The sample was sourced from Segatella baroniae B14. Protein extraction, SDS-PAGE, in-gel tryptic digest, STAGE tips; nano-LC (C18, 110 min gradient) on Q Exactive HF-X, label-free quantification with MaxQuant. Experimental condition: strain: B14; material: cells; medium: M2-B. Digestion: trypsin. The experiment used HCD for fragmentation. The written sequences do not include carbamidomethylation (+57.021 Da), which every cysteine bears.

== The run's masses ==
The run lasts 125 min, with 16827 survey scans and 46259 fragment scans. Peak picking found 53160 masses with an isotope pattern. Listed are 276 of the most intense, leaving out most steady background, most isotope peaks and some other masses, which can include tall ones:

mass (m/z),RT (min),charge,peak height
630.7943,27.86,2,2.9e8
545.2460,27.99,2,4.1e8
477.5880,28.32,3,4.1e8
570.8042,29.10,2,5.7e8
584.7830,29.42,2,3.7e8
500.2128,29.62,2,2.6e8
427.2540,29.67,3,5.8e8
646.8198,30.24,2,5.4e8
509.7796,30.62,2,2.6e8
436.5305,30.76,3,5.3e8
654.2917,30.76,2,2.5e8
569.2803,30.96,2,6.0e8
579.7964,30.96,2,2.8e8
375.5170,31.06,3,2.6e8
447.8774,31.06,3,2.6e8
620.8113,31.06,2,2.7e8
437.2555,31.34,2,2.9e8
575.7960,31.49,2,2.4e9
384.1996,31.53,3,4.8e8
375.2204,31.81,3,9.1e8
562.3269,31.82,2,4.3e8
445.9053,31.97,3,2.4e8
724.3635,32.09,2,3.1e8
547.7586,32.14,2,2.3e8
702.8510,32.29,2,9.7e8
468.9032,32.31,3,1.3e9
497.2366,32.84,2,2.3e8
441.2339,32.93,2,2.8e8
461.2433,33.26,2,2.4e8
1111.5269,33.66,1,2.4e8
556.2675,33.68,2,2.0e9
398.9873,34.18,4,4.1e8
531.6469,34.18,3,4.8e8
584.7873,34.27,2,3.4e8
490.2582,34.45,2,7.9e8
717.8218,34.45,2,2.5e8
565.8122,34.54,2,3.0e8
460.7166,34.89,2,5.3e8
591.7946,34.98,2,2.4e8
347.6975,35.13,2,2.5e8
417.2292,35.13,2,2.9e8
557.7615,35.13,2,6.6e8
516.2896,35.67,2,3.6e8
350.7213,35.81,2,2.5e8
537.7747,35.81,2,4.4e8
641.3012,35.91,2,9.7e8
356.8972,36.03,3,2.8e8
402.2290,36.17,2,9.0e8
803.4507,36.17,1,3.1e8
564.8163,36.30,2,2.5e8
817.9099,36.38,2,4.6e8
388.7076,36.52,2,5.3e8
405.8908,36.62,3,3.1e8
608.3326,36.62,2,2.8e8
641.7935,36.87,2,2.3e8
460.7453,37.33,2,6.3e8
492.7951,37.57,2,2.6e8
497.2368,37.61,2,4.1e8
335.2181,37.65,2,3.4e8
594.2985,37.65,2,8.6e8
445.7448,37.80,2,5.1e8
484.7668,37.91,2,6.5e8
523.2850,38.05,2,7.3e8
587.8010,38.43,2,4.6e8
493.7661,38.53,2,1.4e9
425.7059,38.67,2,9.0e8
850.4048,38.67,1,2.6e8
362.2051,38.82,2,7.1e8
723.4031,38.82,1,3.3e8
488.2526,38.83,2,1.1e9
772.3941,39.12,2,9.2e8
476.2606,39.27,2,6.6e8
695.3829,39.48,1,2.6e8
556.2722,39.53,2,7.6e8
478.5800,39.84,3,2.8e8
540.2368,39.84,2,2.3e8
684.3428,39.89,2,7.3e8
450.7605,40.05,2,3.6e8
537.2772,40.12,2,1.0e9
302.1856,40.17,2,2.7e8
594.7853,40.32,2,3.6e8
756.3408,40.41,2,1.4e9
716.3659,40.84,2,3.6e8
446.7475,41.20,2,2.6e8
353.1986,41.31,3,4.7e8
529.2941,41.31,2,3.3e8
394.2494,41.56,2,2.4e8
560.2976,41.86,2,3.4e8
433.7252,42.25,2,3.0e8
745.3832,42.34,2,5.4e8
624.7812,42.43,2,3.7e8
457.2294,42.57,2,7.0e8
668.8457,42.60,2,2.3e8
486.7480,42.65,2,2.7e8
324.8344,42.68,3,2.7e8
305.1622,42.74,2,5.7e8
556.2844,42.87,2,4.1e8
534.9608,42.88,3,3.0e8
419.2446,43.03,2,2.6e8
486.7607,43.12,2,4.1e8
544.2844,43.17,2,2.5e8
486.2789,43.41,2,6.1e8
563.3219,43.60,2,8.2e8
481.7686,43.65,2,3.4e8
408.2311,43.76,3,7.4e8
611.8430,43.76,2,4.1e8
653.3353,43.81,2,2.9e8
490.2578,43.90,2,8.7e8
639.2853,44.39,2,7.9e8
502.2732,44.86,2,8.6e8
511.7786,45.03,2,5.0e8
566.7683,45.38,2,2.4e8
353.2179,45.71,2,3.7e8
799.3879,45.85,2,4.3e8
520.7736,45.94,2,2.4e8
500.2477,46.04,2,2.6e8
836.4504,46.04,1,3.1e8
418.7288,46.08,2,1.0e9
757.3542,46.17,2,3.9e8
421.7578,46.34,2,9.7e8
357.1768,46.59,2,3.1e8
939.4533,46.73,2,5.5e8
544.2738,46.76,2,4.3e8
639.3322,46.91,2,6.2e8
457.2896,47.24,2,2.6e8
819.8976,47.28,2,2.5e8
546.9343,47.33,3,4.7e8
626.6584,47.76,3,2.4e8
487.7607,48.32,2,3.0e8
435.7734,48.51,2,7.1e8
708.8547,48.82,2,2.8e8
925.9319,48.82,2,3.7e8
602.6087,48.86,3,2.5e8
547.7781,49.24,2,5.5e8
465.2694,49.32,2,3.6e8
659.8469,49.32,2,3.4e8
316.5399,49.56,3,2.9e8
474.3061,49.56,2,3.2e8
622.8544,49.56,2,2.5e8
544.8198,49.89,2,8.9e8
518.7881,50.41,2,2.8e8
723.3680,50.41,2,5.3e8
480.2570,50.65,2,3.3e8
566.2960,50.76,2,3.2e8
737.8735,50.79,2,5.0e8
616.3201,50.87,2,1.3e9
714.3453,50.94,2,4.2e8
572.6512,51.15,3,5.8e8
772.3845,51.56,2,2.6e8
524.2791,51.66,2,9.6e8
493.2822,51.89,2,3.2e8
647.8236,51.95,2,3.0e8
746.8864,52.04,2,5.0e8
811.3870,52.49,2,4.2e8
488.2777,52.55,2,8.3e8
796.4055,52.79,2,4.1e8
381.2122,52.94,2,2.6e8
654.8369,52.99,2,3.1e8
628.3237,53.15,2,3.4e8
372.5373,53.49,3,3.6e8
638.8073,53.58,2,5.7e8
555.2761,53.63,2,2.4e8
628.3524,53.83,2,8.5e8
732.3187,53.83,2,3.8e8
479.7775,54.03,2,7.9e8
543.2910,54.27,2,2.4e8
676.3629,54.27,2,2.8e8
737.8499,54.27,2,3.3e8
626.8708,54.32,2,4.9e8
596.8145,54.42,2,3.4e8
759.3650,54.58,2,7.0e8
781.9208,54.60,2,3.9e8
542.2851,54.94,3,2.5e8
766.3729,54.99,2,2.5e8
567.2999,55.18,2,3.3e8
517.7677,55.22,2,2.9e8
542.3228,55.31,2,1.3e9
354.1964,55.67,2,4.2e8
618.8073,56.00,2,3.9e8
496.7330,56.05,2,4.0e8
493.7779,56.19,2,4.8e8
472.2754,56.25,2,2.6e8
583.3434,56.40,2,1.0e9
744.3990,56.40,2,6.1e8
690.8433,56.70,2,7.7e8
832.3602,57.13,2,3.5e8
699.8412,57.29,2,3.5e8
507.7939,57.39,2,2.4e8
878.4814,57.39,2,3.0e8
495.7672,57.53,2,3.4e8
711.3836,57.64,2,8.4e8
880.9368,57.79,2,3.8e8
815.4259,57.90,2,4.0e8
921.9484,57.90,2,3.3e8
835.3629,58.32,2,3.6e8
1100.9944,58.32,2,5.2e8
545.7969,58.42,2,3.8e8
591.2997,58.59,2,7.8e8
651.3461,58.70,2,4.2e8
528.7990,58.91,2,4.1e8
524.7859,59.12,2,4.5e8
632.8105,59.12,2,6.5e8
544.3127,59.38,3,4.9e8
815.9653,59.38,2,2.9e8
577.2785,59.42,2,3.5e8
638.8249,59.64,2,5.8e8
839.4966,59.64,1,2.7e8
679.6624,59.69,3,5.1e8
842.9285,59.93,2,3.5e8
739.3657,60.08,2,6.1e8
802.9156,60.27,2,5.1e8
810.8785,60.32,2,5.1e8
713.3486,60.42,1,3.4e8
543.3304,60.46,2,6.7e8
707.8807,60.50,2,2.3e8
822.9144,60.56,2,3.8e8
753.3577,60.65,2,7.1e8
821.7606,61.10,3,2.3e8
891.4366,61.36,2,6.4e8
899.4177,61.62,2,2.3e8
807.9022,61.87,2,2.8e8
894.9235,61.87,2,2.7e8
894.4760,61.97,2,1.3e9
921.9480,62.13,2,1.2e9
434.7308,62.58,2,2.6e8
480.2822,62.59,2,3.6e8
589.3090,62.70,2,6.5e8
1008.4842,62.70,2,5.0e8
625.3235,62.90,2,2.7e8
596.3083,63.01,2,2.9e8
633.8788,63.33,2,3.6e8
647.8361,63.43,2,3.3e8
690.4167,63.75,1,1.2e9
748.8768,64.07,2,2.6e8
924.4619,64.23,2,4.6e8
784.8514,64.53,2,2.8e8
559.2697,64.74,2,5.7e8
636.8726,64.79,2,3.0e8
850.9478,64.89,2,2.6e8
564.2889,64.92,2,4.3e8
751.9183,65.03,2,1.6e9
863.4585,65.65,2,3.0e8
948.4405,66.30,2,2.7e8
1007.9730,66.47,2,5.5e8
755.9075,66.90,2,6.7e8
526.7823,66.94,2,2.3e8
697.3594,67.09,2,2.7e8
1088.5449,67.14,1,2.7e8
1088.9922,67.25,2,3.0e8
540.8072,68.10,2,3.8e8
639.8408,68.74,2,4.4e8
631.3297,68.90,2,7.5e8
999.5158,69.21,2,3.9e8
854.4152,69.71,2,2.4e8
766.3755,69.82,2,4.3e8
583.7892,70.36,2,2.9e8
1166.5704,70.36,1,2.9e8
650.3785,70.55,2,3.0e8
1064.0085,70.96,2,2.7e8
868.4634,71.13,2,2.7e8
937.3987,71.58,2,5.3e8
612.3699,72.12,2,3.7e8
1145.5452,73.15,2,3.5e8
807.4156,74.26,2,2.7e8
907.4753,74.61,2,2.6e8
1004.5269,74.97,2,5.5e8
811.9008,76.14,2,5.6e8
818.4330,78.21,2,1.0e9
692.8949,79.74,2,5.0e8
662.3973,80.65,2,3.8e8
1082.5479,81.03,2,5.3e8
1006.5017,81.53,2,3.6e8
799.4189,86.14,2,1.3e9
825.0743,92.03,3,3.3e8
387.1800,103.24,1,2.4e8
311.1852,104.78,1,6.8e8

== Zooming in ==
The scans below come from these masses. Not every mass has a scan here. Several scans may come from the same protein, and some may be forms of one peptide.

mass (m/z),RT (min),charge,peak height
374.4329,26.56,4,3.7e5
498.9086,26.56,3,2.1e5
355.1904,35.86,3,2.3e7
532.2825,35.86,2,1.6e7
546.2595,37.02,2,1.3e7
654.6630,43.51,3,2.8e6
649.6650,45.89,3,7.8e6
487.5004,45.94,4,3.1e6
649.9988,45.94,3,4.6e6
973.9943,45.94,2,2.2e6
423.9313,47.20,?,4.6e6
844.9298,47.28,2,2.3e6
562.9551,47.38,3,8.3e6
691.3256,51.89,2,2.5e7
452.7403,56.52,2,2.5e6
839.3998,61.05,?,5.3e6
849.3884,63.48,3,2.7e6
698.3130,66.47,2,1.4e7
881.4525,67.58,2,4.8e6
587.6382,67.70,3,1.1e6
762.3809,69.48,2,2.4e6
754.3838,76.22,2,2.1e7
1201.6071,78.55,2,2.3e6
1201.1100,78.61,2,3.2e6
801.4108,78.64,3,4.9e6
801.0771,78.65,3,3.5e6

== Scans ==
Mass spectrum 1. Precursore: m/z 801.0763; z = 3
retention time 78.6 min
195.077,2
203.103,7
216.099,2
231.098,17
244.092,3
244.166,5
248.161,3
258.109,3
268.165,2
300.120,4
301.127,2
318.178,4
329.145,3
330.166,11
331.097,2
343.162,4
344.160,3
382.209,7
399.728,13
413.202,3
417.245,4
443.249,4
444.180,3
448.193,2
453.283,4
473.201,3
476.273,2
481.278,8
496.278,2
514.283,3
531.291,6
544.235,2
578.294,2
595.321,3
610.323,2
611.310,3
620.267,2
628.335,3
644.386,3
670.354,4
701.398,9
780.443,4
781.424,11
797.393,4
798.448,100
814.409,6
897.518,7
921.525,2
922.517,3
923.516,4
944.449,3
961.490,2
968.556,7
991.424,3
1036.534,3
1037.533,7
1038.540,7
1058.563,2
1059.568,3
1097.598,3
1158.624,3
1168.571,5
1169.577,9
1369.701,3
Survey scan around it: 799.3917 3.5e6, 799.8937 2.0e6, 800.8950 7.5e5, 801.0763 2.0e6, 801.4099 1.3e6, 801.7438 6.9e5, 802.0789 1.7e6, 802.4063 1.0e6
Assigned peaks:
y3	318.178
y4	417.245
y5	531.291
y7	701.398
y8	798.448
y8++	399.728
y9	897.518
y10	968.556
y11	1097.598
y19++	1036.534
b2	231.098
b3	330.166
b4	443.249
b5	514.283
b6	628.335
b7	814.409
y8-NH3	781.424
y10-NH3++	476.273
b5-H2O	496.278
b6-H2O	610.323
b6-NH3	611.310
b7-NH3	797.393
b8-NH3	944.449
a2	203.103
internal SQ	216.099
internal QE	258.109
internal AVP	268.165
internal QEA	329.145
internal PGLN	382.209
internal SQQE	473.201
internal PGLNV	481.278
internal PGLNVN	595.321
Candidate sequences:
1. TEVLANWFSQQEAVPGLNVNGK | 99%

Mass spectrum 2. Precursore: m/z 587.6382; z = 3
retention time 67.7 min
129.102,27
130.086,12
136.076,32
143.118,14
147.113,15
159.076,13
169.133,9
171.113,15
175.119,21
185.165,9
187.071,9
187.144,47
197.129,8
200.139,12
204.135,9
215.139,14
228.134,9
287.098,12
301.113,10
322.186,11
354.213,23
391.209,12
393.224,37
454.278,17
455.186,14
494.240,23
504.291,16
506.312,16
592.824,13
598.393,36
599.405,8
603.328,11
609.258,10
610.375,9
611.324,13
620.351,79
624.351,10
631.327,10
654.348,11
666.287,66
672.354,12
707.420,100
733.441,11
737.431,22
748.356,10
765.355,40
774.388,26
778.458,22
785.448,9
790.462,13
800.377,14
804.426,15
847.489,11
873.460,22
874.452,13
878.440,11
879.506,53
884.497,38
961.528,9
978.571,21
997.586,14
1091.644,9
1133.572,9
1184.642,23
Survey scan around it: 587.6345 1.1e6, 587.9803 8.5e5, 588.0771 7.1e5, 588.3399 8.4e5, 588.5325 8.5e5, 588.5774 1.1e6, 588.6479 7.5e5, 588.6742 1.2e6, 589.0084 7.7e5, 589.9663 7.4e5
Assigned peaks:
y1	175.119
y2	322.186
y3	393.224
y4	506.312
y5	620.351
y6	733.441
y7	790.462
y8	847.489
y9	961.528
y11	1133.572
b2	215.139
b8	800.377
y5-NH3	603.328
b2-H2O	197.129
a2	187.144
internal GGI	228.134
internal GDN	287.098
internal GEN	301.113
Candidate sequences:
1. TLGENIGDNGGINIAFR | 99%
Probably co-isolated: LGIATSELVTAPGVHLGK, charge 3, m/z 588.34; its peaks: y1 147.113, b2 171.113, y2 204.135, y4 454.278, b7 672.354, y7 707.420, y8 778.458, y9 879.506, y10 978.571

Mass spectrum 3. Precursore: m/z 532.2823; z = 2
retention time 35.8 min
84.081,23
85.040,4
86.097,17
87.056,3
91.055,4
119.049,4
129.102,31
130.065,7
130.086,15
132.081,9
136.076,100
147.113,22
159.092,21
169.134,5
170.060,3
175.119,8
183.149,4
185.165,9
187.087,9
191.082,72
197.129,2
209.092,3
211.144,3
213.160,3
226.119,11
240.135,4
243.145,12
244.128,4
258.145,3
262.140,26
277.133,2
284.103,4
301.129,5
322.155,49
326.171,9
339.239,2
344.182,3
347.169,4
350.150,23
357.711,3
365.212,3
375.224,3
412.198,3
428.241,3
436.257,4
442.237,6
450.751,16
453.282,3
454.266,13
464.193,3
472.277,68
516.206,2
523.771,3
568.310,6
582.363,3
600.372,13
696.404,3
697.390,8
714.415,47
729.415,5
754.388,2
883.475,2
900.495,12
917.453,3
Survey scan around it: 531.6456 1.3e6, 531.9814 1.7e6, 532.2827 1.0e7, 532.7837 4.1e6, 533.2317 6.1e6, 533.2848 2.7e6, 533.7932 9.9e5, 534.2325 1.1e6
Assigned peaks:
y1	147.113
y2	262.140
y3	375.224
y4	472.277
y5	600.372
y6	714.415
y6++	357.711
y7	900.495
y7++	450.751
b2	350.150
b3	464.193
b7	917.453
y1-H2O	129.102
y1-NH3	130.086
y2-H2O	244.128
y4-H2O	454.266
y5-H2O	582.363
y6-H2O	696.404
y6-NH3	697.390
y7-NH3	883.475
y7-NH3++	442.237
a2	322.155
p-NH3++	523.771
internal PI-CO	183.149
internal PI	211.144
internal NK	243.145
internal WN	301.129
internal PID	326.171
internal KPI	339.239
internal NKPI	453.282
immonium K-NH3	84.081
immonium L/I	86.097
immonium N	87.056
immonium Y	136.076
immonium W	159.092
Candidate sequences:
1. YWNKPIDK | 99%

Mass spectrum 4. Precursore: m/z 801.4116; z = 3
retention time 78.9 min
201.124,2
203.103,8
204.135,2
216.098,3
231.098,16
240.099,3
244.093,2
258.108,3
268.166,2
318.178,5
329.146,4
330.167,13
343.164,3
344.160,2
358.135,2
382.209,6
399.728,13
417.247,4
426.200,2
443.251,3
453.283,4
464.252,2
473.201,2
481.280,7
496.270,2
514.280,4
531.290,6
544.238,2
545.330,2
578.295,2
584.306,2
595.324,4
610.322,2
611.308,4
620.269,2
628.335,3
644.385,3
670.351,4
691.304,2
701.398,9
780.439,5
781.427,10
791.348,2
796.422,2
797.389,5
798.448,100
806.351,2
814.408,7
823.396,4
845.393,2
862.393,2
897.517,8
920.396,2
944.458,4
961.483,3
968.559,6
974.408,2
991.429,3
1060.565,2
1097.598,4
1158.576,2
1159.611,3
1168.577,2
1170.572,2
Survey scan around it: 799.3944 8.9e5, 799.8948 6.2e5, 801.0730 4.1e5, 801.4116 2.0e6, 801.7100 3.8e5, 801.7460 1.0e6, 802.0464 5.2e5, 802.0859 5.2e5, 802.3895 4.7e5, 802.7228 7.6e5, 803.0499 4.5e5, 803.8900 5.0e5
Assigned peaks:
y2	204.135
y3	318.178
y4	417.247
y5	531.290
y7	701.398
y8	798.448
y8++	399.728
y9	897.517
y10	968.559
y11	1097.598
b2	231.098
b3	330.167
b4	443.251
b6	628.335
b7	814.408
b8	961.483
y8-NH3	781.427
b6-H2O	610.322
b6-NH3	611.308
b7-NH3	797.389
a2	203.103
internal SQ	216.098
internal QE-H2O	240.099
internal QE	258.108
internal AVP	268.166
internal QEA	329.146
internal SQQ	344.160
internal PGLN	382.209
internal SQQE	473.201
internal PGLNV	481.280
internal PGLNVN	595.324
Candidate sequences:
1. TEVLANWFSQQEAVPGLNVNGK with an M+1 precursor | 98%

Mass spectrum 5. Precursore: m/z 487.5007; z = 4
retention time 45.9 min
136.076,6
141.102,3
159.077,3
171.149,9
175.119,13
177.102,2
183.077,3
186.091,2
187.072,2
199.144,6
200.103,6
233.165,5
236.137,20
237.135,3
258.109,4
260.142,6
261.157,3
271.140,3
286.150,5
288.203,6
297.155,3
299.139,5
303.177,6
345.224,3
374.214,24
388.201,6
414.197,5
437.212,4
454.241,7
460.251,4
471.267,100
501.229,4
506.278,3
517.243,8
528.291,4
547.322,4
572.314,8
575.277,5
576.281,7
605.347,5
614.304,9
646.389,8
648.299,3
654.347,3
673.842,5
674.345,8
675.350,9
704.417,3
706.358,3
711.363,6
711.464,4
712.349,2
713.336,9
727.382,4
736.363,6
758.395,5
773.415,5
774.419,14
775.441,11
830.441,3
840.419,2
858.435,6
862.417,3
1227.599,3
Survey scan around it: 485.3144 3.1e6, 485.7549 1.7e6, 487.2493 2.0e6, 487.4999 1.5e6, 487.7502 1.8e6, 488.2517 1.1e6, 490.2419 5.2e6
Assigned peaks:
y1	175.119
y2	303.177
y3	374.214
y4	471.267
y4++	236.137
y5	572.314
b2	260.142
b3	388.201
b4	517.243
b6	727.382
b11	1227.599
y2-NH3	286.150
y4-NH3	454.241
y7-H2O	758.395
b3-NH3++	186.091
b5-NH3++	299.139
internal DA-CO	159.077
internal DA	187.072
internal AQ	200.103
internal QE	258.109
internal PAQ	297.155
internal PLKDAE	654.347
Candidate sequences:
1. MKQEPLKDAEGFTPAQR with an M+1 precursor | 99%

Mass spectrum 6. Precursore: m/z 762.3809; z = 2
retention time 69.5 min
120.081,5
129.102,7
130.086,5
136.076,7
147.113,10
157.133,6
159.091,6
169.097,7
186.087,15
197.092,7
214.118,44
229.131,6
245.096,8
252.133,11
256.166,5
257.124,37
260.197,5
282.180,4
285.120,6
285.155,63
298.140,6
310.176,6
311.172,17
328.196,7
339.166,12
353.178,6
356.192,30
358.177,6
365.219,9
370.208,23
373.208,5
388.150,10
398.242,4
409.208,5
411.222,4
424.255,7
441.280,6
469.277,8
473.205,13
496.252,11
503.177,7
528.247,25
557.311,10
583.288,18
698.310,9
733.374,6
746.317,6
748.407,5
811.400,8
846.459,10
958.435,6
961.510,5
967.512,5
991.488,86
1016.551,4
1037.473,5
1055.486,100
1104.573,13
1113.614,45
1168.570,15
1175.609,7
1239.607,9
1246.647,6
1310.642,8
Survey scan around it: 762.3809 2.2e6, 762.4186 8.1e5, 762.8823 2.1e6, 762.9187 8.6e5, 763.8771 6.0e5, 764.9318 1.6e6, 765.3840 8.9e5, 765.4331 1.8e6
Assigned peaks:
y1	147.113
y2	310.176
y3	496.252
y4	583.288
y5	698.310
y6	811.400
y7	958.435
y8	1055.486
y8++	528.247
y9	1168.570
y10	1239.607
y11	1310.642
b2	214.118
b3	285.155
b4	356.192
b5	469.277
y1-H2O	129.102
y1-NH3	130.086
y8-CH4SO	991.488
y8-H2O	1037.473
y9-CH4SO	1104.573
y10-CH4SO	1175.609
y11-CH4SO	1246.647
b2-NH3	197.092
b4-NH3	339.166
a4	328.196
a5	441.280
internal NA	186.087
internal PM(+15.99)	245.096
internal AAL	256.166
internal NAA	257.124
internal ALP	282.180
internal LPM(+15.99)	358.177
internal NAAL	370.208
internal PM(+15.99)ID	473.205
internal PM(+15.99)IDSW	746.317
immonium Y	136.076
immonium W	159.091
Candidate sequences:
1. VNAALPM(+15.99)IDSWYK | 99%

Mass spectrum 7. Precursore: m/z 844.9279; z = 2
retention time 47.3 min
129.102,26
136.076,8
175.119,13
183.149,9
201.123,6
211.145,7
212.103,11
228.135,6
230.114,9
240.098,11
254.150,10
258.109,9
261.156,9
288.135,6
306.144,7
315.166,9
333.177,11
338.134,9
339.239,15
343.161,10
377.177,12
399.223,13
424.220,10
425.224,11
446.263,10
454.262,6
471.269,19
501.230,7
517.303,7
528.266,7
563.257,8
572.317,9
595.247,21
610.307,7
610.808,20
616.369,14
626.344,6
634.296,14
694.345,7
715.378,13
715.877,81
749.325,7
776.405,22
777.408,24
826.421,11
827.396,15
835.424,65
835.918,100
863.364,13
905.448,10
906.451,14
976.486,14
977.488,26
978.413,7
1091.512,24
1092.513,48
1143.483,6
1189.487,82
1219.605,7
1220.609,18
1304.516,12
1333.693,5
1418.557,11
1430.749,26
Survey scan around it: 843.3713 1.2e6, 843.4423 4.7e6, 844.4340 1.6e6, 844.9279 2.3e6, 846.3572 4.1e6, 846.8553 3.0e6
Assigned peaks:
y1	175.119
y4	471.269
y5	572.317
y7	776.405
y8	905.448
y9	976.486
y10	1091.512
y11	1219.605
y11++	610.307
y13++	715.378
b2	258.109
b2-H2O	240.098
b3-NH3	338.134
b6-NH3	694.345
a2	230.114
internal GFT-H2O	288.135
internal GFT	306.144
internal KDA	315.166
internal PLK	339.239
y11++ isotope	610.808
y13++ isotope	715.877
y7 isotope	777.408
y8 isotope	906.451
y9 isotope	977.488
y10 isotope	1092.513
y11 isotope	1220.609
Candidate sequences:
1. QEPLKDAEGFTPAQR with an M+2 precursor | 99%

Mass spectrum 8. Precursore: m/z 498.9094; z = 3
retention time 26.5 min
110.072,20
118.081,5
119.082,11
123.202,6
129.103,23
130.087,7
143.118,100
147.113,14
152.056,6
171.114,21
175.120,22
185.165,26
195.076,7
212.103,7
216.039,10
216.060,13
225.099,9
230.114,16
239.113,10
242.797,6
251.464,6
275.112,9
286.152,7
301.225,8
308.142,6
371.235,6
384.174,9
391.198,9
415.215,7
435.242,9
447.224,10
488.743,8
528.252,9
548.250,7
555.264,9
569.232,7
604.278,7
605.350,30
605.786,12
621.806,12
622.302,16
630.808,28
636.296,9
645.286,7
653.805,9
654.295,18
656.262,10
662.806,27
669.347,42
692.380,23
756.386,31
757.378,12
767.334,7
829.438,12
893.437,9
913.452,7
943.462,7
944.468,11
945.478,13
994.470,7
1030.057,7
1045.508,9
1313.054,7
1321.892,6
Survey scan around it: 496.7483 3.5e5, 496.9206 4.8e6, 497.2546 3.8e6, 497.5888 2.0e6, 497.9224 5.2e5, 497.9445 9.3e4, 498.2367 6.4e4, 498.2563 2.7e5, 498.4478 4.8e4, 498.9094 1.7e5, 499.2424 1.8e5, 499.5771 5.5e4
Assigned peaks:
y1	175.120
y3	435.242
y5	669.347
y6	756.386
y7	893.437
y7++	447.224
y8	994.470
y9++	555.264
y10++	605.786
y11++	662.806
b2	171.114
y5-CH4SO	605.350
y6-CH4SO	692.380
y7-CH4SO	829.438
y8-H2O++	488.743
y11-CH4SO++	630.808
y11-H2O++	653.805
y11-NH3++	654.295
a2	143.118
internal HS	225.099
internal TH	239.113
immonium H	110.072
Candidate sequences:
1. AVNTDTHSPHM(+15.99)LR | 98%

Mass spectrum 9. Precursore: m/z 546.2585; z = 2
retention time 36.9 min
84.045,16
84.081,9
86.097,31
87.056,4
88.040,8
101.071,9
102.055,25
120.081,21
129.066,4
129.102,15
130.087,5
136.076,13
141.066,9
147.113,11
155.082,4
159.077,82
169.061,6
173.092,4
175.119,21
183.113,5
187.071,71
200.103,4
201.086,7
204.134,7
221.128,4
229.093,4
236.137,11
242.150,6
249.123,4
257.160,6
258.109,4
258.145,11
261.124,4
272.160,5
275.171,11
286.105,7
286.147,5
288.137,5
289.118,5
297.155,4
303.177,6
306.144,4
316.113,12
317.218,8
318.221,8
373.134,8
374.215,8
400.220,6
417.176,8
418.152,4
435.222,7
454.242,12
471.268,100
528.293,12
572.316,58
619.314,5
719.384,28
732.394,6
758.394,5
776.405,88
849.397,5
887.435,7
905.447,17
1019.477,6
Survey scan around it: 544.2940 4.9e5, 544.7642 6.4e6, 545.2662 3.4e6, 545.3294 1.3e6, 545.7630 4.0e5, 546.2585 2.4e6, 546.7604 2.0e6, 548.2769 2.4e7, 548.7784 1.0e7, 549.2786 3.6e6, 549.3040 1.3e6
Assigned peaks:
y1	175.119
y2	303.177
y3	374.215
y4	471.268
y5	572.316
y6	719.384
y7	776.405
y8	905.447
b2	187.071
b3	316.113
b4	373.134
y4-NH3	454.242
y7-H2O	758.394
y8-H2O	887.435
b2-H2O	169.061
a1	88.040
a2	159.077
internal AE-CO	173.092
internal AQ	200.103
internal AE	201.086
internal FT-CO	221.128
internal FT	249.123
internal AEG	258.109
internal PAQ	297.155
internal GFT	306.144
immonium E-H2O	84.045
immonium Q	101.071
immonium E	102.055
immonium F	120.081
Candidate sequences:
1. DAEGFTPAQR | 99%

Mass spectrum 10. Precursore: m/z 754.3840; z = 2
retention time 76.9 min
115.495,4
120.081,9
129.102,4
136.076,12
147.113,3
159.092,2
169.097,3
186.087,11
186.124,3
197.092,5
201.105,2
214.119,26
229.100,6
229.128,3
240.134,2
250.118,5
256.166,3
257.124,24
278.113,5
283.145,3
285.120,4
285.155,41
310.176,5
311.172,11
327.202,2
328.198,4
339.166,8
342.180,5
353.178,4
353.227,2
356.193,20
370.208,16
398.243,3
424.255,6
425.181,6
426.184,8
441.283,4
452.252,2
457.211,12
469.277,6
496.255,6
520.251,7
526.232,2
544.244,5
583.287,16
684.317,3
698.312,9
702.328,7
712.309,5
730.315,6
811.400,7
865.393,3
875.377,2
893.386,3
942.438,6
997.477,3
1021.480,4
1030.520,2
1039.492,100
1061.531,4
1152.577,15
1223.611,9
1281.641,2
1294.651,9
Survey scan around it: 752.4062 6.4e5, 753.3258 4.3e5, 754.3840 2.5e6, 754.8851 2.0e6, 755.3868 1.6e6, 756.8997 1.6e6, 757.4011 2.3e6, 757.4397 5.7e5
Relative to scan 6, this peptide measures about 15.99 Da lighter. The peaks in common include that scan's b4, b5, y1, y2, y3, y4, y5 and y6. Moved by the same mass, divided by the ion's charge: scan 6's y7 to 942.438, y8 to 1039.492, y8++ to 520.251, y9 to 1152.577, y10 to 1223.611.
Assigned peaks:
y1	147.113
y2	310.176
y3	496.255
y4	583.287
y5	698.312
y6	811.400
y7	942.438
y8	1039.492
y8++	520.251
y9	1152.577
y10	1223.611
y11	1294.651
b2	214.119
b3	285.155
b4	356.193
b5	469.277
y1-H2O	129.102
y8-H2O	1021.480
b2-NH3	197.092
b4-NH3	339.166
b5-NH3	452.252
a2	186.124
a4	328.198
a5	441.283
internal NA	186.087
internal PM-CO	201.105
internal PM	229.100
internal AAL	256.166
internal NAA	257.124
internal NAAL	370.208
internal PMID	457.211
internal PMIDS	544.244
immonium Y	136.076
immonium W	159.092
Candidate sequences:
1. VNAALPMIDSWYK | 99%

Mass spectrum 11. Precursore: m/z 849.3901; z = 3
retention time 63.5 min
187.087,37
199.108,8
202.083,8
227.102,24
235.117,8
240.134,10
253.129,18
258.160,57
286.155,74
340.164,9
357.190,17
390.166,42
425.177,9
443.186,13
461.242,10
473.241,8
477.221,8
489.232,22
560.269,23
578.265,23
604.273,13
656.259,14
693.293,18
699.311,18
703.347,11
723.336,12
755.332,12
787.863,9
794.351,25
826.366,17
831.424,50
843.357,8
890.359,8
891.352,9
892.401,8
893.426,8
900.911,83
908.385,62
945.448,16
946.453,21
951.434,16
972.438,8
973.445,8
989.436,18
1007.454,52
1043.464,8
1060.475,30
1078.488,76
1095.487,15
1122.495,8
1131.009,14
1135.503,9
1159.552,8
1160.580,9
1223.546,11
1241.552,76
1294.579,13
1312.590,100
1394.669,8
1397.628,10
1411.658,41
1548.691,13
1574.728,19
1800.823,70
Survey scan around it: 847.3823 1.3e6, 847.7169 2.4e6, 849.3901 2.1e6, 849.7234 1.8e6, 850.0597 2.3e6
Assigned peaks:
y2	253.129
y3	340.164
y4	477.221
y5	578.265
y6	693.293
y8	908.385
y9	1007.454
y10	1078.488
y11	1241.552
y12	1312.590
y13	1411.658
y14	1574.728
y14++	787.863
y16	1800.823
y16++	900.911
y17++	951.434
y20++	1095.487
y21++	1131.009
b2	286.155
b3	357.190
b9	972.438
b10	1135.503
y2-H2O	235.117
y8-NH3	891.352
y9-H2O	989.436
y10-H2O	1060.475
y11-H2O	1223.546
y12-H2O	1294.579
y16-NH3++	892.401
y19-NH3++	1043.464
y21-NH3++	1122.495
b8-NH3	826.366
a2	258.160
internal TP	199.108
internal SN	202.083
internal PE	227.102
internal PEY	390.166
internal PEYV	489.232
internal PEYVA	560.269
internal PEYVAY	723.336
b9 isotope	973.445
Candidate sequences:
1. VWASNSTPEYVAYAVNTDTHSPH | 99%

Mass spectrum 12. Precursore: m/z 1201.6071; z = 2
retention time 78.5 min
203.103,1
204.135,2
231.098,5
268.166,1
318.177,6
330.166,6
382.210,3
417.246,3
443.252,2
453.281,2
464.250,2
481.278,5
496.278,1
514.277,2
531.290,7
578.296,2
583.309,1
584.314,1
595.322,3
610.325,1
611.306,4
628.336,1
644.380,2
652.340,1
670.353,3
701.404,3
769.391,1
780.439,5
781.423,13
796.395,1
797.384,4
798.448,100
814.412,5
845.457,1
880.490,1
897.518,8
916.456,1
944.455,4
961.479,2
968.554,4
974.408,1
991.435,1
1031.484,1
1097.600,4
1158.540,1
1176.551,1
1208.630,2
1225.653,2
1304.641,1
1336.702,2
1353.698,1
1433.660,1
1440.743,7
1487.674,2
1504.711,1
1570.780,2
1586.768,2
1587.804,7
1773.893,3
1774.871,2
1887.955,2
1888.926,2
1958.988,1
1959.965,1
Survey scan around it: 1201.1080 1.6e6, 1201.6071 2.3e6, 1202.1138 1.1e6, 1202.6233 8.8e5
Assigned peaks:
y2	204.135
y3	318.177
y4	417.246
y5	531.290
y6	644.380
y7	701.404
y8	798.448
y9	897.518
y10	968.554
y11	1097.600
y12	1225.653
y13	1353.698
y14	1440.743
y15	1587.804
y16	1773.893
y17	1887.955
y18	1958.988
b2	231.098
b3	330.166
b4	443.252
b6	628.336
b7	814.412
b8	961.479
b11	1304.641
b12	1433.660
b13	1504.711
y8-NH3	781.423
y9-NH3	880.490
y12-NH3	1208.630
y13-NH3	1336.702
y15-NH3	1570.780
b5-H2O	496.278
b6-H2O	610.325
b6-NH3	611.306
b7-H2O	796.395
b7-NH3	797.384
b9-NH3	1031.484
b13-NH3	1487.674
b14-NH3	1586.768
a2	203.103
internal AVP	268.166
internal PGLN	382.210
internal PGLNV	481.278
internal PGLNVN	595.322
Candidate sequences:
1. TEVLANWFSQQEAVPGLNVNGK with an M+1 precursor | 99%

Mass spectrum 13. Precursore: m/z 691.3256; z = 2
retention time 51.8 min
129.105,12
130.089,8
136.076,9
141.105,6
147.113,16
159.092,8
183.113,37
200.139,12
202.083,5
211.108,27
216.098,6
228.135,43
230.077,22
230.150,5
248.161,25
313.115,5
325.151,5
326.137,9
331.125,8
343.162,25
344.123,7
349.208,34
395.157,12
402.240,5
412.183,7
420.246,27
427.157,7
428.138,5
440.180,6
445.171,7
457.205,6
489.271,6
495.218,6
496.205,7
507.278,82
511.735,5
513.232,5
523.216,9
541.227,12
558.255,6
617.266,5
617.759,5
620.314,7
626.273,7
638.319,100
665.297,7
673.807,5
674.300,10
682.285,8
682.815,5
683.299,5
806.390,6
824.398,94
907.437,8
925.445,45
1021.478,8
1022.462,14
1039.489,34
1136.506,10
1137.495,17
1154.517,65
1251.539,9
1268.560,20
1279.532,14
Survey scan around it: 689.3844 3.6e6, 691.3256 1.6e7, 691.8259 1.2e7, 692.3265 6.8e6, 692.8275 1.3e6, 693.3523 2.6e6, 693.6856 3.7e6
Assigned peaks:
y1	147.113
y2	248.161
y3	349.208
y4	420.246
y5	507.278
y6	638.319
y7	824.398
y8	925.445
y9	1039.489
y10	1154.517
y11	1268.560
b2	228.135
b3	343.162
b4	457.205
b5	558.255
y1-NH3	130.089
y2-H2O	230.150
y4-H2O	402.240
y5-H2O	489.271
y6-H2O	620.314
y7-H2O	806.390
y8-H2O	907.437
y9-H2O	1021.478
y9-NH3	1022.462
y9-NH3++	511.735
y10-H2O	1136.506
y10-NH3	1137.495
y11-NH3	1251.539
y11-NH3++	626.273
b2-NH3	211.108
b3-H2O	325.151
b3-NH3	326.137
b4-NH3	440.180
b5-NH3	541.227
a2	200.139
p-NH3++	682.815
internal ND-CO	202.083
internal NT	216.098
internal ND	230.077
internal DNT-H2O	313.115
internal DNT	331.125
internal NDN	344.123
internal NDNT	445.171
immonium W	159.092
Candidate sequences:
1. LNDNTWMSATTK | 99%

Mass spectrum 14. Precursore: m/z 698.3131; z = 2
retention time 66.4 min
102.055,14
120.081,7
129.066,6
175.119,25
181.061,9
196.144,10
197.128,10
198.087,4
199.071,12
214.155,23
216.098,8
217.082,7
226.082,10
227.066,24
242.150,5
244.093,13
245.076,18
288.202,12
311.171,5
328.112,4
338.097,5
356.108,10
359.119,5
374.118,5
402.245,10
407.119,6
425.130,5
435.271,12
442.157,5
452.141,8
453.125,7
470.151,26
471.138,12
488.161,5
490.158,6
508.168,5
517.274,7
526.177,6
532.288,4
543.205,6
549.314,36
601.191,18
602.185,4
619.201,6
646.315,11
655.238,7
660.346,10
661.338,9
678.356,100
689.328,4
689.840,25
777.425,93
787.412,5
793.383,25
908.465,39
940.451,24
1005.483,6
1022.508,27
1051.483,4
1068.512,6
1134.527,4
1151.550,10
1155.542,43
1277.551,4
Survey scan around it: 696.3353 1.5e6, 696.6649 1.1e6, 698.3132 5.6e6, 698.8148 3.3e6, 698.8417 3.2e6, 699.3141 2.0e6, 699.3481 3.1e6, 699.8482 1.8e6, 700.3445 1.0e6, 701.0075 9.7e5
Assigned peaks:
y1	175.119
y2	288.202
y3	435.271
y4	549.314
y5	678.356
y6	777.425
y7	908.465
y8	1022.508
y9	1151.550
b2	245.076
b3	374.118
b4	488.161
b5	619.201
y4-NH3	532.288
y5-H2O	660.346
y8-NH3	1005.483
y9-NH3	1134.527
b2-H2O	227.066
b3-H2O	356.108
b4-H2O	470.151
b4-NH3	471.138
b5-H2O	601.191
a1	102.055
a2	217.082
internal EN-CO	216.098
internal EN-H2O	226.082
internal EN	244.093
internal DEN	359.119
internal DENM	490.158
immonium F	120.081
Candidate sequences:
1. EDENMVENFIR | 99%
Probably co-isolated: QISQFFEDNLR, charge 2, m/z 698.85; its peaks: b2 242.150, y3 402.245, y4 517.274, y5 646.315, y6 793.383, y7 940.451, y8 1068.512, y9 1155.542

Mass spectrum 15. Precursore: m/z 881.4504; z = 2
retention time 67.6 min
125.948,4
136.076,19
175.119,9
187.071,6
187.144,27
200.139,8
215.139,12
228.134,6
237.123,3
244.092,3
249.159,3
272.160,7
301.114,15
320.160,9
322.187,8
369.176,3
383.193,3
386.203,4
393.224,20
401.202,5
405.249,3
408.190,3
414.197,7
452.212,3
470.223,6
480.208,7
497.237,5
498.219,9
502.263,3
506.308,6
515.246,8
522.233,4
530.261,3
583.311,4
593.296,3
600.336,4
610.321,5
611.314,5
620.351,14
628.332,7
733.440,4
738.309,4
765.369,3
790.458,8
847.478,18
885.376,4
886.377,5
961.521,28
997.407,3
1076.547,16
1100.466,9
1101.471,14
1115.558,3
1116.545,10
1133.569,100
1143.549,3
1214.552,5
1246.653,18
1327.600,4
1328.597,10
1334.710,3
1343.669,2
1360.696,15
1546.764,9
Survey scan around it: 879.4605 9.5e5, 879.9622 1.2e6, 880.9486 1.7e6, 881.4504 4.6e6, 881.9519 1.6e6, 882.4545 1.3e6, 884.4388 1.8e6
Assigned peaks:
y1	175.119
y2	322.187
y3	393.224
y4	506.308
y5	620.351
y6	733.440
y7	790.458
y8	847.478
y9	961.521
y10	1076.547
y11	1133.569
y12	1246.653
y13	1360.696
y15	1546.764
b2	215.139
b3	272.160
b4	401.202
b5	515.246
b6	628.332
y10-NH3++	530.261
y11-H2O	1115.558
y11-NH3	1116.545
y13-NH3	1343.669
y15-NH3++	765.369
b4-H2O	383.193
b5-H2O	497.237
b5-NH3	498.219
b6-H2O	610.321
a2	187.144
a6	600.336
internal GE	187.071
internal NI-CO	200.139
internal NI	228.134
internal EN	244.092
internal GEN	301.114
internal LGEN	414.197
Candidate sequences:
1. TLGENIGDNGGINIAFR with an M+1 precursor | 99%

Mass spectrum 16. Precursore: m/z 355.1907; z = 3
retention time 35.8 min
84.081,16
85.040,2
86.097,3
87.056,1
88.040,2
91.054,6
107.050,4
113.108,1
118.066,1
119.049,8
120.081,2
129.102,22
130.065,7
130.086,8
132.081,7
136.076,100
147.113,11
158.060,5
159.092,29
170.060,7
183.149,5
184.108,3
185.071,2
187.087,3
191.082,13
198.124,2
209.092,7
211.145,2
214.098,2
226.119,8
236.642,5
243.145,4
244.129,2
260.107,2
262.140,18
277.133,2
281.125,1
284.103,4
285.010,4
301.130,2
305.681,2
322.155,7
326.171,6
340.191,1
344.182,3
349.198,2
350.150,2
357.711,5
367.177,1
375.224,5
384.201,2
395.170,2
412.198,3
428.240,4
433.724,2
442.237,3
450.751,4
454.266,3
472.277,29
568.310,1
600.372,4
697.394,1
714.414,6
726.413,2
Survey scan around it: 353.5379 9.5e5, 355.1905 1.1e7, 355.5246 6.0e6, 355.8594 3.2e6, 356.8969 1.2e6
Same neutral mass as scan 3, at another charge and at about the same time. Recurring here: that scan's y1, y2, y3, y4, y5, y6, y6++ and y7++.
Assigned peaks:
y1	147.113
y2	262.140
y3	375.224
y4	472.277
y4++	236.642
y5	600.372
y6	714.414
y6++	357.711
y7++	450.751
b2	350.150
y1-H2O	129.102
y1-NH3	130.086
y2-H2O	244.129
y4-H2O	454.266
y6-NH3	697.394
y6-NH3++	349.198
y7-NH3++	442.237
a2	322.155
internal PI-CO	183.149
internal PI	211.145
internal NK	243.145
internal WN	301.130
internal PID	326.171
immonium K-NH3	84.081
immonium L/I	86.097
immonium N	87.056
immonium D	88.040
immonium Y	136.076
immonium W	159.092
Candidate sequences:
1. YWNKPIDK | 99%

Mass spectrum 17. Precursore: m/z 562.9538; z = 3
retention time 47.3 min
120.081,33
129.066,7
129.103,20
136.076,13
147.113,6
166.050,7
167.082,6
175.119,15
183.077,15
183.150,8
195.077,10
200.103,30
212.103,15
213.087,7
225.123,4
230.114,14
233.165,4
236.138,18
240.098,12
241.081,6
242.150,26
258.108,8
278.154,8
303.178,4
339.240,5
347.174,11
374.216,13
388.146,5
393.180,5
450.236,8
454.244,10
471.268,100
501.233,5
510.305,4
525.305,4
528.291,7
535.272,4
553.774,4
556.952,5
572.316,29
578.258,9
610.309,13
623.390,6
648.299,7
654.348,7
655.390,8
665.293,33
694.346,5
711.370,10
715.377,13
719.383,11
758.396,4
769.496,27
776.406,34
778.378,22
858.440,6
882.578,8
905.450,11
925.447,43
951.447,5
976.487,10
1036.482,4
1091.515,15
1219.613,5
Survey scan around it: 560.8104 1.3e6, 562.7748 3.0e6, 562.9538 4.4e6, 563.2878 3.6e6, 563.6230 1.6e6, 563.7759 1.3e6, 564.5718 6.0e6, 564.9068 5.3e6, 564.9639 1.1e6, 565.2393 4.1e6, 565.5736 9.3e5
Relative to scan 9, the neutral mass is about 595.34 Da heavier. The peaks in common include scan 9's y1, y2, y3, y4, y5, y6, y7 and y8.
Assigned peaks:
y1	175.119
y2	303.178
y3	374.216
y4	471.268
y4++	236.138
y5	572.316
y6	719.383
y7	776.406
y8	905.450
y9	976.487
y10	1091.515
y11	1219.613
y11++	610.309
y13++	715.377
b2	258.108
b6	711.370
y4-NH3	454.244
y7-H2O	758.396
b2-H2O	240.098
b2-NH3	241.081
b4-H2O	450.236
b6-NH3	694.346
b9-NH3	951.447
a2	230.114
p-H2O+++	556.952
internal PLK	339.240
internal PLKDA	525.305
internal PLKDAE	654.348
immonium F	120.081
Candidate sequences:
1. QEPLKDAEGFTPAQR | 99%
Probably co-isolated: AQFLSGQDMK, charge 2, m/z 562.77; its peaks: y1 147.113, b2 200.103, y2 278.154, b3 347.174, y3 393.180, y5 578.258, y6 665.293, y7 778.378, y8 925.447

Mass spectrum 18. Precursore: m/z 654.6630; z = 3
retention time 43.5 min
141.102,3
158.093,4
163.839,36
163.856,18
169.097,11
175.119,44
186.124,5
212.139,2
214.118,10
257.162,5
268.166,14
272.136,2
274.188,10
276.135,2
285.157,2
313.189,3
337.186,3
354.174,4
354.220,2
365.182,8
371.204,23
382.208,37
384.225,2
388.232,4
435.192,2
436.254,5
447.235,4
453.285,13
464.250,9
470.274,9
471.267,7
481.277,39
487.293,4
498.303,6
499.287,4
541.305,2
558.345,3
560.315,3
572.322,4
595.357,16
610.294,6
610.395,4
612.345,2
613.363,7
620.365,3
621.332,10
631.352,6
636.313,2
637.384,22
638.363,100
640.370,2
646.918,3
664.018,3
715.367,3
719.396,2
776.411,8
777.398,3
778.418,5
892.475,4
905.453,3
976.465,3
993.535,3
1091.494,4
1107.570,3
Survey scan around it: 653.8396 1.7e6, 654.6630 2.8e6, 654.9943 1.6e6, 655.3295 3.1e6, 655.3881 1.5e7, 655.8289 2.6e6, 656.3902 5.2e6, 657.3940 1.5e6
Against scan 17, the neutral mass is about 275.13 Da heavier. Shared peaks include that scan's y1, y4, y5, y6, y7, y8, y10 and y13++.
Assigned peaks:
y1	175.119
y4	471.267
y5	572.322
y6	719.396
y7	776.411
y8	905.453
y10	1091.494
y13++	715.367
b2	276.135
y1-NH3	158.093
b2-CH4SO	212.139
b9-CH4SO	993.535
Candidate sequences:
1. M(+15.99)KQEPLKDAEGFTPAQR | 90%

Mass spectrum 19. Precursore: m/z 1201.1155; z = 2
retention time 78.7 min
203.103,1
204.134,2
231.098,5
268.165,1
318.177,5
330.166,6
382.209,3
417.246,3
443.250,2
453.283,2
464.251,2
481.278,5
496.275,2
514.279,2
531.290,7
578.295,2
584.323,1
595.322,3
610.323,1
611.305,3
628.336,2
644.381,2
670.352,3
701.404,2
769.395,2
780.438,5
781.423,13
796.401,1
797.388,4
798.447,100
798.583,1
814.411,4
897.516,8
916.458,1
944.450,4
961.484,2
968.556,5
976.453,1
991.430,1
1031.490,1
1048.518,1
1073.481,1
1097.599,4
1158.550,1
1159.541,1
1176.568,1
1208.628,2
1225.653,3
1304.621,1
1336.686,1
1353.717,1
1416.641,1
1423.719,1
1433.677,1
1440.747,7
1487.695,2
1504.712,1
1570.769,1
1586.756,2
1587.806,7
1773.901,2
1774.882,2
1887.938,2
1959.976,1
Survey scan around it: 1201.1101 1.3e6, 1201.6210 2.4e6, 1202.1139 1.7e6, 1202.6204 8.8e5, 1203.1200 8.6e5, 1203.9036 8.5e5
Same neutral mass as scan 1, in a different charge state and at about the same time. Recurring here: that scan's y3, y4, y5, y7, y8, y9, y10 and y11.
Assigned peaks:
y2	204.134
y3	318.177
y4	417.246
y5	531.290
y6	644.381
y7	701.404
y8	798.447
y9	897.516
y10	968.556
y11	1097.599
y12	1225.653
y13	1353.717
y14	1440.747
y15	1587.806
y16	1773.901
y17	1887.938
b2	231.098
b3	330.166
b4	443.250
b6	628.336
b7	814.411
b8	961.484
b9	1048.518
b10	1176.568
b11	1304.621
b12	1433.677
b13	1504.712
y8-NH3	781.423
y12-NH3	1208.628
y13-NH3	1336.686
y14-NH3	1423.719
b5-H2O	496.275
b6-H2O	610.323
b6-NH3	611.305
b7-H2O	796.401
b7-NH3	797.388
b8-NH3	944.450
b9-NH3	1031.490
b10-H2O	1158.550
b10-NH3	1159.541
b12-NH3	1416.641
b13-NH3	1487.695
b14-NH3	1586.756
a2	203.103
internal AVP	268.165
internal PGLN	382.209
internal PGLNV	481.278
internal PGLNVN	595.322
Candidate sequences:
1. TEVLANWFSQQEAVPGLNVNGK | 99%

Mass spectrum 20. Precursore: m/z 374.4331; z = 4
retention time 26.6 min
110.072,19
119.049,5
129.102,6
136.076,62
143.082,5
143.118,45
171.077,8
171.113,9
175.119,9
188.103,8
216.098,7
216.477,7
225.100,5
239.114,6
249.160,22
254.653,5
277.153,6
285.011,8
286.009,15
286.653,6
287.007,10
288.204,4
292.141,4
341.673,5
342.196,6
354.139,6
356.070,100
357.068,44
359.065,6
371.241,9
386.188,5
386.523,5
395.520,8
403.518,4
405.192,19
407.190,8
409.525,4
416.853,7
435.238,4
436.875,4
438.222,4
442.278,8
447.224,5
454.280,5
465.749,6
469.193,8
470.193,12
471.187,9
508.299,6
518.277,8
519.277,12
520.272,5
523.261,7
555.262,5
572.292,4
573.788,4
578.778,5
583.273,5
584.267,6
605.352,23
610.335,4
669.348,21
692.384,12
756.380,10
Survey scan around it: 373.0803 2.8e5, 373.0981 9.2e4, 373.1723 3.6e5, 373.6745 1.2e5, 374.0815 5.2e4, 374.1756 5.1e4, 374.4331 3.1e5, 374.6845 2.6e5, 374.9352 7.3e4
The same neutral mass as scan 8, in a different charge state and at about the same time. The peaks in common include that scan's b2, y1, y3, y5, y6, y7++ and y9++.
Assigned peaks:
y1	175.119
y2	288.204
y3	435.238
y4	572.292
y4++	286.653
y5	669.348
y6	756.380
y7++	447.224
y9++	555.262
b2	171.113
y3-CH4SO	371.241
y4-CH4SO	508.299
y4-CH4SO++	254.653
y5-CH4SO	605.352
y6-CH4SO	692.384
y7-H2O++	438.222
y9-CH4SO++	523.261
b6-H2O	584.267
a2	143.118
internal DTH	354.139
immonium H	110.072
Candidate sequences:
1. AVNTDTHSPHM(+15.99)LR | 98%

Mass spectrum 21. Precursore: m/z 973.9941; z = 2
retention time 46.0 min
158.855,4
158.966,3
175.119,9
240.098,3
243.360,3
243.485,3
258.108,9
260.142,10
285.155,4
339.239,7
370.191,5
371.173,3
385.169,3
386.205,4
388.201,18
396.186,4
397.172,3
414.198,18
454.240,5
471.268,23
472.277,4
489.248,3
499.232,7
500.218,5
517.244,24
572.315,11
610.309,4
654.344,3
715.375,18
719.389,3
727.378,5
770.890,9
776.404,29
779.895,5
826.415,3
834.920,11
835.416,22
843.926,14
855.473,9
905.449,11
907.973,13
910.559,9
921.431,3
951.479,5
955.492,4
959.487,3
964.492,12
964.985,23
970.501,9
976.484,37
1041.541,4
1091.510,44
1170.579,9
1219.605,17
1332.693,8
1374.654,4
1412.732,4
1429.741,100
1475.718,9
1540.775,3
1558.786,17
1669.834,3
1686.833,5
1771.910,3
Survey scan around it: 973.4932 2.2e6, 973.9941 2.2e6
Assigned peaks:
y1	175.119
y4	471.268
y5	572.315
y6	719.389
y7	776.404
y8	905.449
y9	976.484
y10	1091.510
y11	1219.605
y11++	610.309
y12	1332.693
y13	1429.741
y13++	715.375
y14	1558.786
y14++	779.895
y15	1686.833
y15++	843.926
y16++	907.973
b2	260.142
b3	388.201
b4	517.244
b6	727.378
b7	855.473
b8	970.501
b9	1041.541
b10	1170.579
b13	1475.718
y4-NH3	454.240
y14-H2O	1540.775
y14-H2O++	770.890
y15-H2O++	834.920
y15-NH3++	835.416
b3-H2O	370.191
b3-NH3	371.173
b4-H2O	499.232
b4-NH3	500.218
a4	489.248
p-H2O++	964.492
p-NH3++	964.985
internal QE-H2O	240.098
internal QE	258.108
internal PLK	339.239
internal KQE	386.205
internal PLKDAE	654.344
Candidate sequences:
1. MKQEPLKDAEGFTPAQR with an M+1 precursor | 99%

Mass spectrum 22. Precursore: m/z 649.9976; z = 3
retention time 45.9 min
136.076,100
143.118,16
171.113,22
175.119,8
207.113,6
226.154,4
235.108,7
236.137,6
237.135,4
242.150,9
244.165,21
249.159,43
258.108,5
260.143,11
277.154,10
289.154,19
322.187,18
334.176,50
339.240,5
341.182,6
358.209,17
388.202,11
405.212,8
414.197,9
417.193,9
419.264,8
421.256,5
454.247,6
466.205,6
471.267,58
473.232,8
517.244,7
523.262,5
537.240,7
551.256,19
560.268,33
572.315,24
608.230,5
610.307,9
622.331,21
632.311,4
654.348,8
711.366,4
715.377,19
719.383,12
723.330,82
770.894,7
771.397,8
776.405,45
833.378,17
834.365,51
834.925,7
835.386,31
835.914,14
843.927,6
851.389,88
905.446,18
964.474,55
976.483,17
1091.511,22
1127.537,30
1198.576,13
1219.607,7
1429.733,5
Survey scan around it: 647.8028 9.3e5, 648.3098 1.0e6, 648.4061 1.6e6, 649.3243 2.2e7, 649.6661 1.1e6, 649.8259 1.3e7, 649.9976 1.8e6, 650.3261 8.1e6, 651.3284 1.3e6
Assigned peaks:
y1	175.119
y4	471.267
y4++	236.137
y5	572.315
y6	719.383
y7	776.405
y8	905.446
y9	976.483
y10	1091.511
y11	1219.607
y11++	610.307
y13	1429.733
y13++	715.377
y15++	843.927
b2	260.143
b3	388.202
b4	517.244
y14-H2O++	770.894
y15-H2O++	834.925
internal AEG	258.108
internal PLK	339.240
internal PLKDAE	654.348
y14-H2O++ isotope	771.397
Candidate sequences:
1. MKQEPLKDAEGFTPAQR with an M+2 precursor | 99%

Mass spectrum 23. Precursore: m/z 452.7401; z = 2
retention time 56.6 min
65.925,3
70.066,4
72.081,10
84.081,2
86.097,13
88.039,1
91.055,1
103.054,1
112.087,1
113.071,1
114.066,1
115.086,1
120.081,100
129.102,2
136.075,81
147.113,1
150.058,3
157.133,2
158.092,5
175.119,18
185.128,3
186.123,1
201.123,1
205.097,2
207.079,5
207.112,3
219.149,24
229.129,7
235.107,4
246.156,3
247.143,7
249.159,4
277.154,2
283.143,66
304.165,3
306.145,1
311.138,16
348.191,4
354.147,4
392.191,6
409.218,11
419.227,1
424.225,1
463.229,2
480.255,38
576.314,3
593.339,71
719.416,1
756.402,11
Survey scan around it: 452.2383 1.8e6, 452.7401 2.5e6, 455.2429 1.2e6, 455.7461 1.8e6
Assigned peaks:
y1	175.119
y2	246.156
y3	409.218
y4	480.255
y5	593.339
y6	756.402
b2	311.138
b3	424.225
y1-NH3	158.092
y2-NH3	229.129
y3-NH3	392.191
y4-NH3	463.229
y5-NH3	576.314
a2	283.143
internal LA-CO	157.133
internal LA	185.128
internal AY-CO	207.112
internal AY	235.107
internal YL-CO	249.159
internal YL	277.154
internal AYA	306.145
internal YLA	348.191
internal LAYA	419.227
immonium L/I	86.097
immonium R-NH3	112.087
immonium F	120.081
immonium Y	136.075
Candidate sequences:
1. FYLAYAR with an M+1 precursor | 99%

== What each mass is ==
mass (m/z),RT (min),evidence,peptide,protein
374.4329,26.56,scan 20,AVNTDTHSPHM(+15.99)LR,pepO
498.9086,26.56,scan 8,AVNTDTHSPHM(+15.99)LR,pepO
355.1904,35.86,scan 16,YWNKPIDK,pepO
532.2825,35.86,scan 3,YWNKPIDK,pepO
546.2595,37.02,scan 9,DAEGFTPAQR,pepO
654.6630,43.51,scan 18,M(+15.99)KQEPLKDAEGFTPAQR,pepO
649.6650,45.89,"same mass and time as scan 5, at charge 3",MKQEPLKDAEGFTPAQR with an M+1 precursor,pepO
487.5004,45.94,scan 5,MKQEPLKDAEGFTPAQR with an M+1 precursor,pepO
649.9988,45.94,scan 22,MKQEPLKDAEGFTPAQR with an M+2 precursor,pepO
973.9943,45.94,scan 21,MKQEPLKDAEGFTPAQR with an M+1 precursor,pepO
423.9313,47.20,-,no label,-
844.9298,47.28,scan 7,QEPLKDAEGFTPAQR with an M+2 precursor,pepO
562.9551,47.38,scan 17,QEPLKDAEGFTPAQR,pepO
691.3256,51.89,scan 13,LNDNTWMSATTK,pepO
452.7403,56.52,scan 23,FYLAYAR with an M+1 precursor,pepO
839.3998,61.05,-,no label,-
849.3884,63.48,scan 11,VWASNSTPEYVAYAVNTDTHSPH,pepO
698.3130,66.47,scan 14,EDENMVENFIR,pepO
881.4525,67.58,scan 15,TLGENIGDNGGINIAFR with an M+1 precursor,pepO
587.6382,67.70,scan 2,TLGENIGDNGGINIAFR,pepO
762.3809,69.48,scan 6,VNAALPM(+15.99)IDSWYK,pepO
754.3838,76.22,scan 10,VNAALPMIDSWYK,pepO
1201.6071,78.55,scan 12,TEVLANWFSQQEAVPGLNVNGK with an M+1 precursor,pepO
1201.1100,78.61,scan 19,TEVLANWFSQQEAVPGLNVNGK,pepO
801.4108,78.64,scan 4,TEVLANWFSQQEAVPGLNVNGK with an M+1 precursor,pepO
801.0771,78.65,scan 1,TEVLANWFSQQEAVPGLNVNGK,pepO

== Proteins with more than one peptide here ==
- Scans 1, 2, 3, 4, 5, 6, 7, 8, 9, 10, 11, 12, 13, 14, 15, 16, 17, 18, 19, 20, 21, 22 and 23: 12 peptides of Endopeptidase PepO (pepO, D8DUH8, Segatella baroniae). These scans cover residues 386-397, 428-438, 451-458, 545-566, 568-584 and 590-652 of its 673 residues.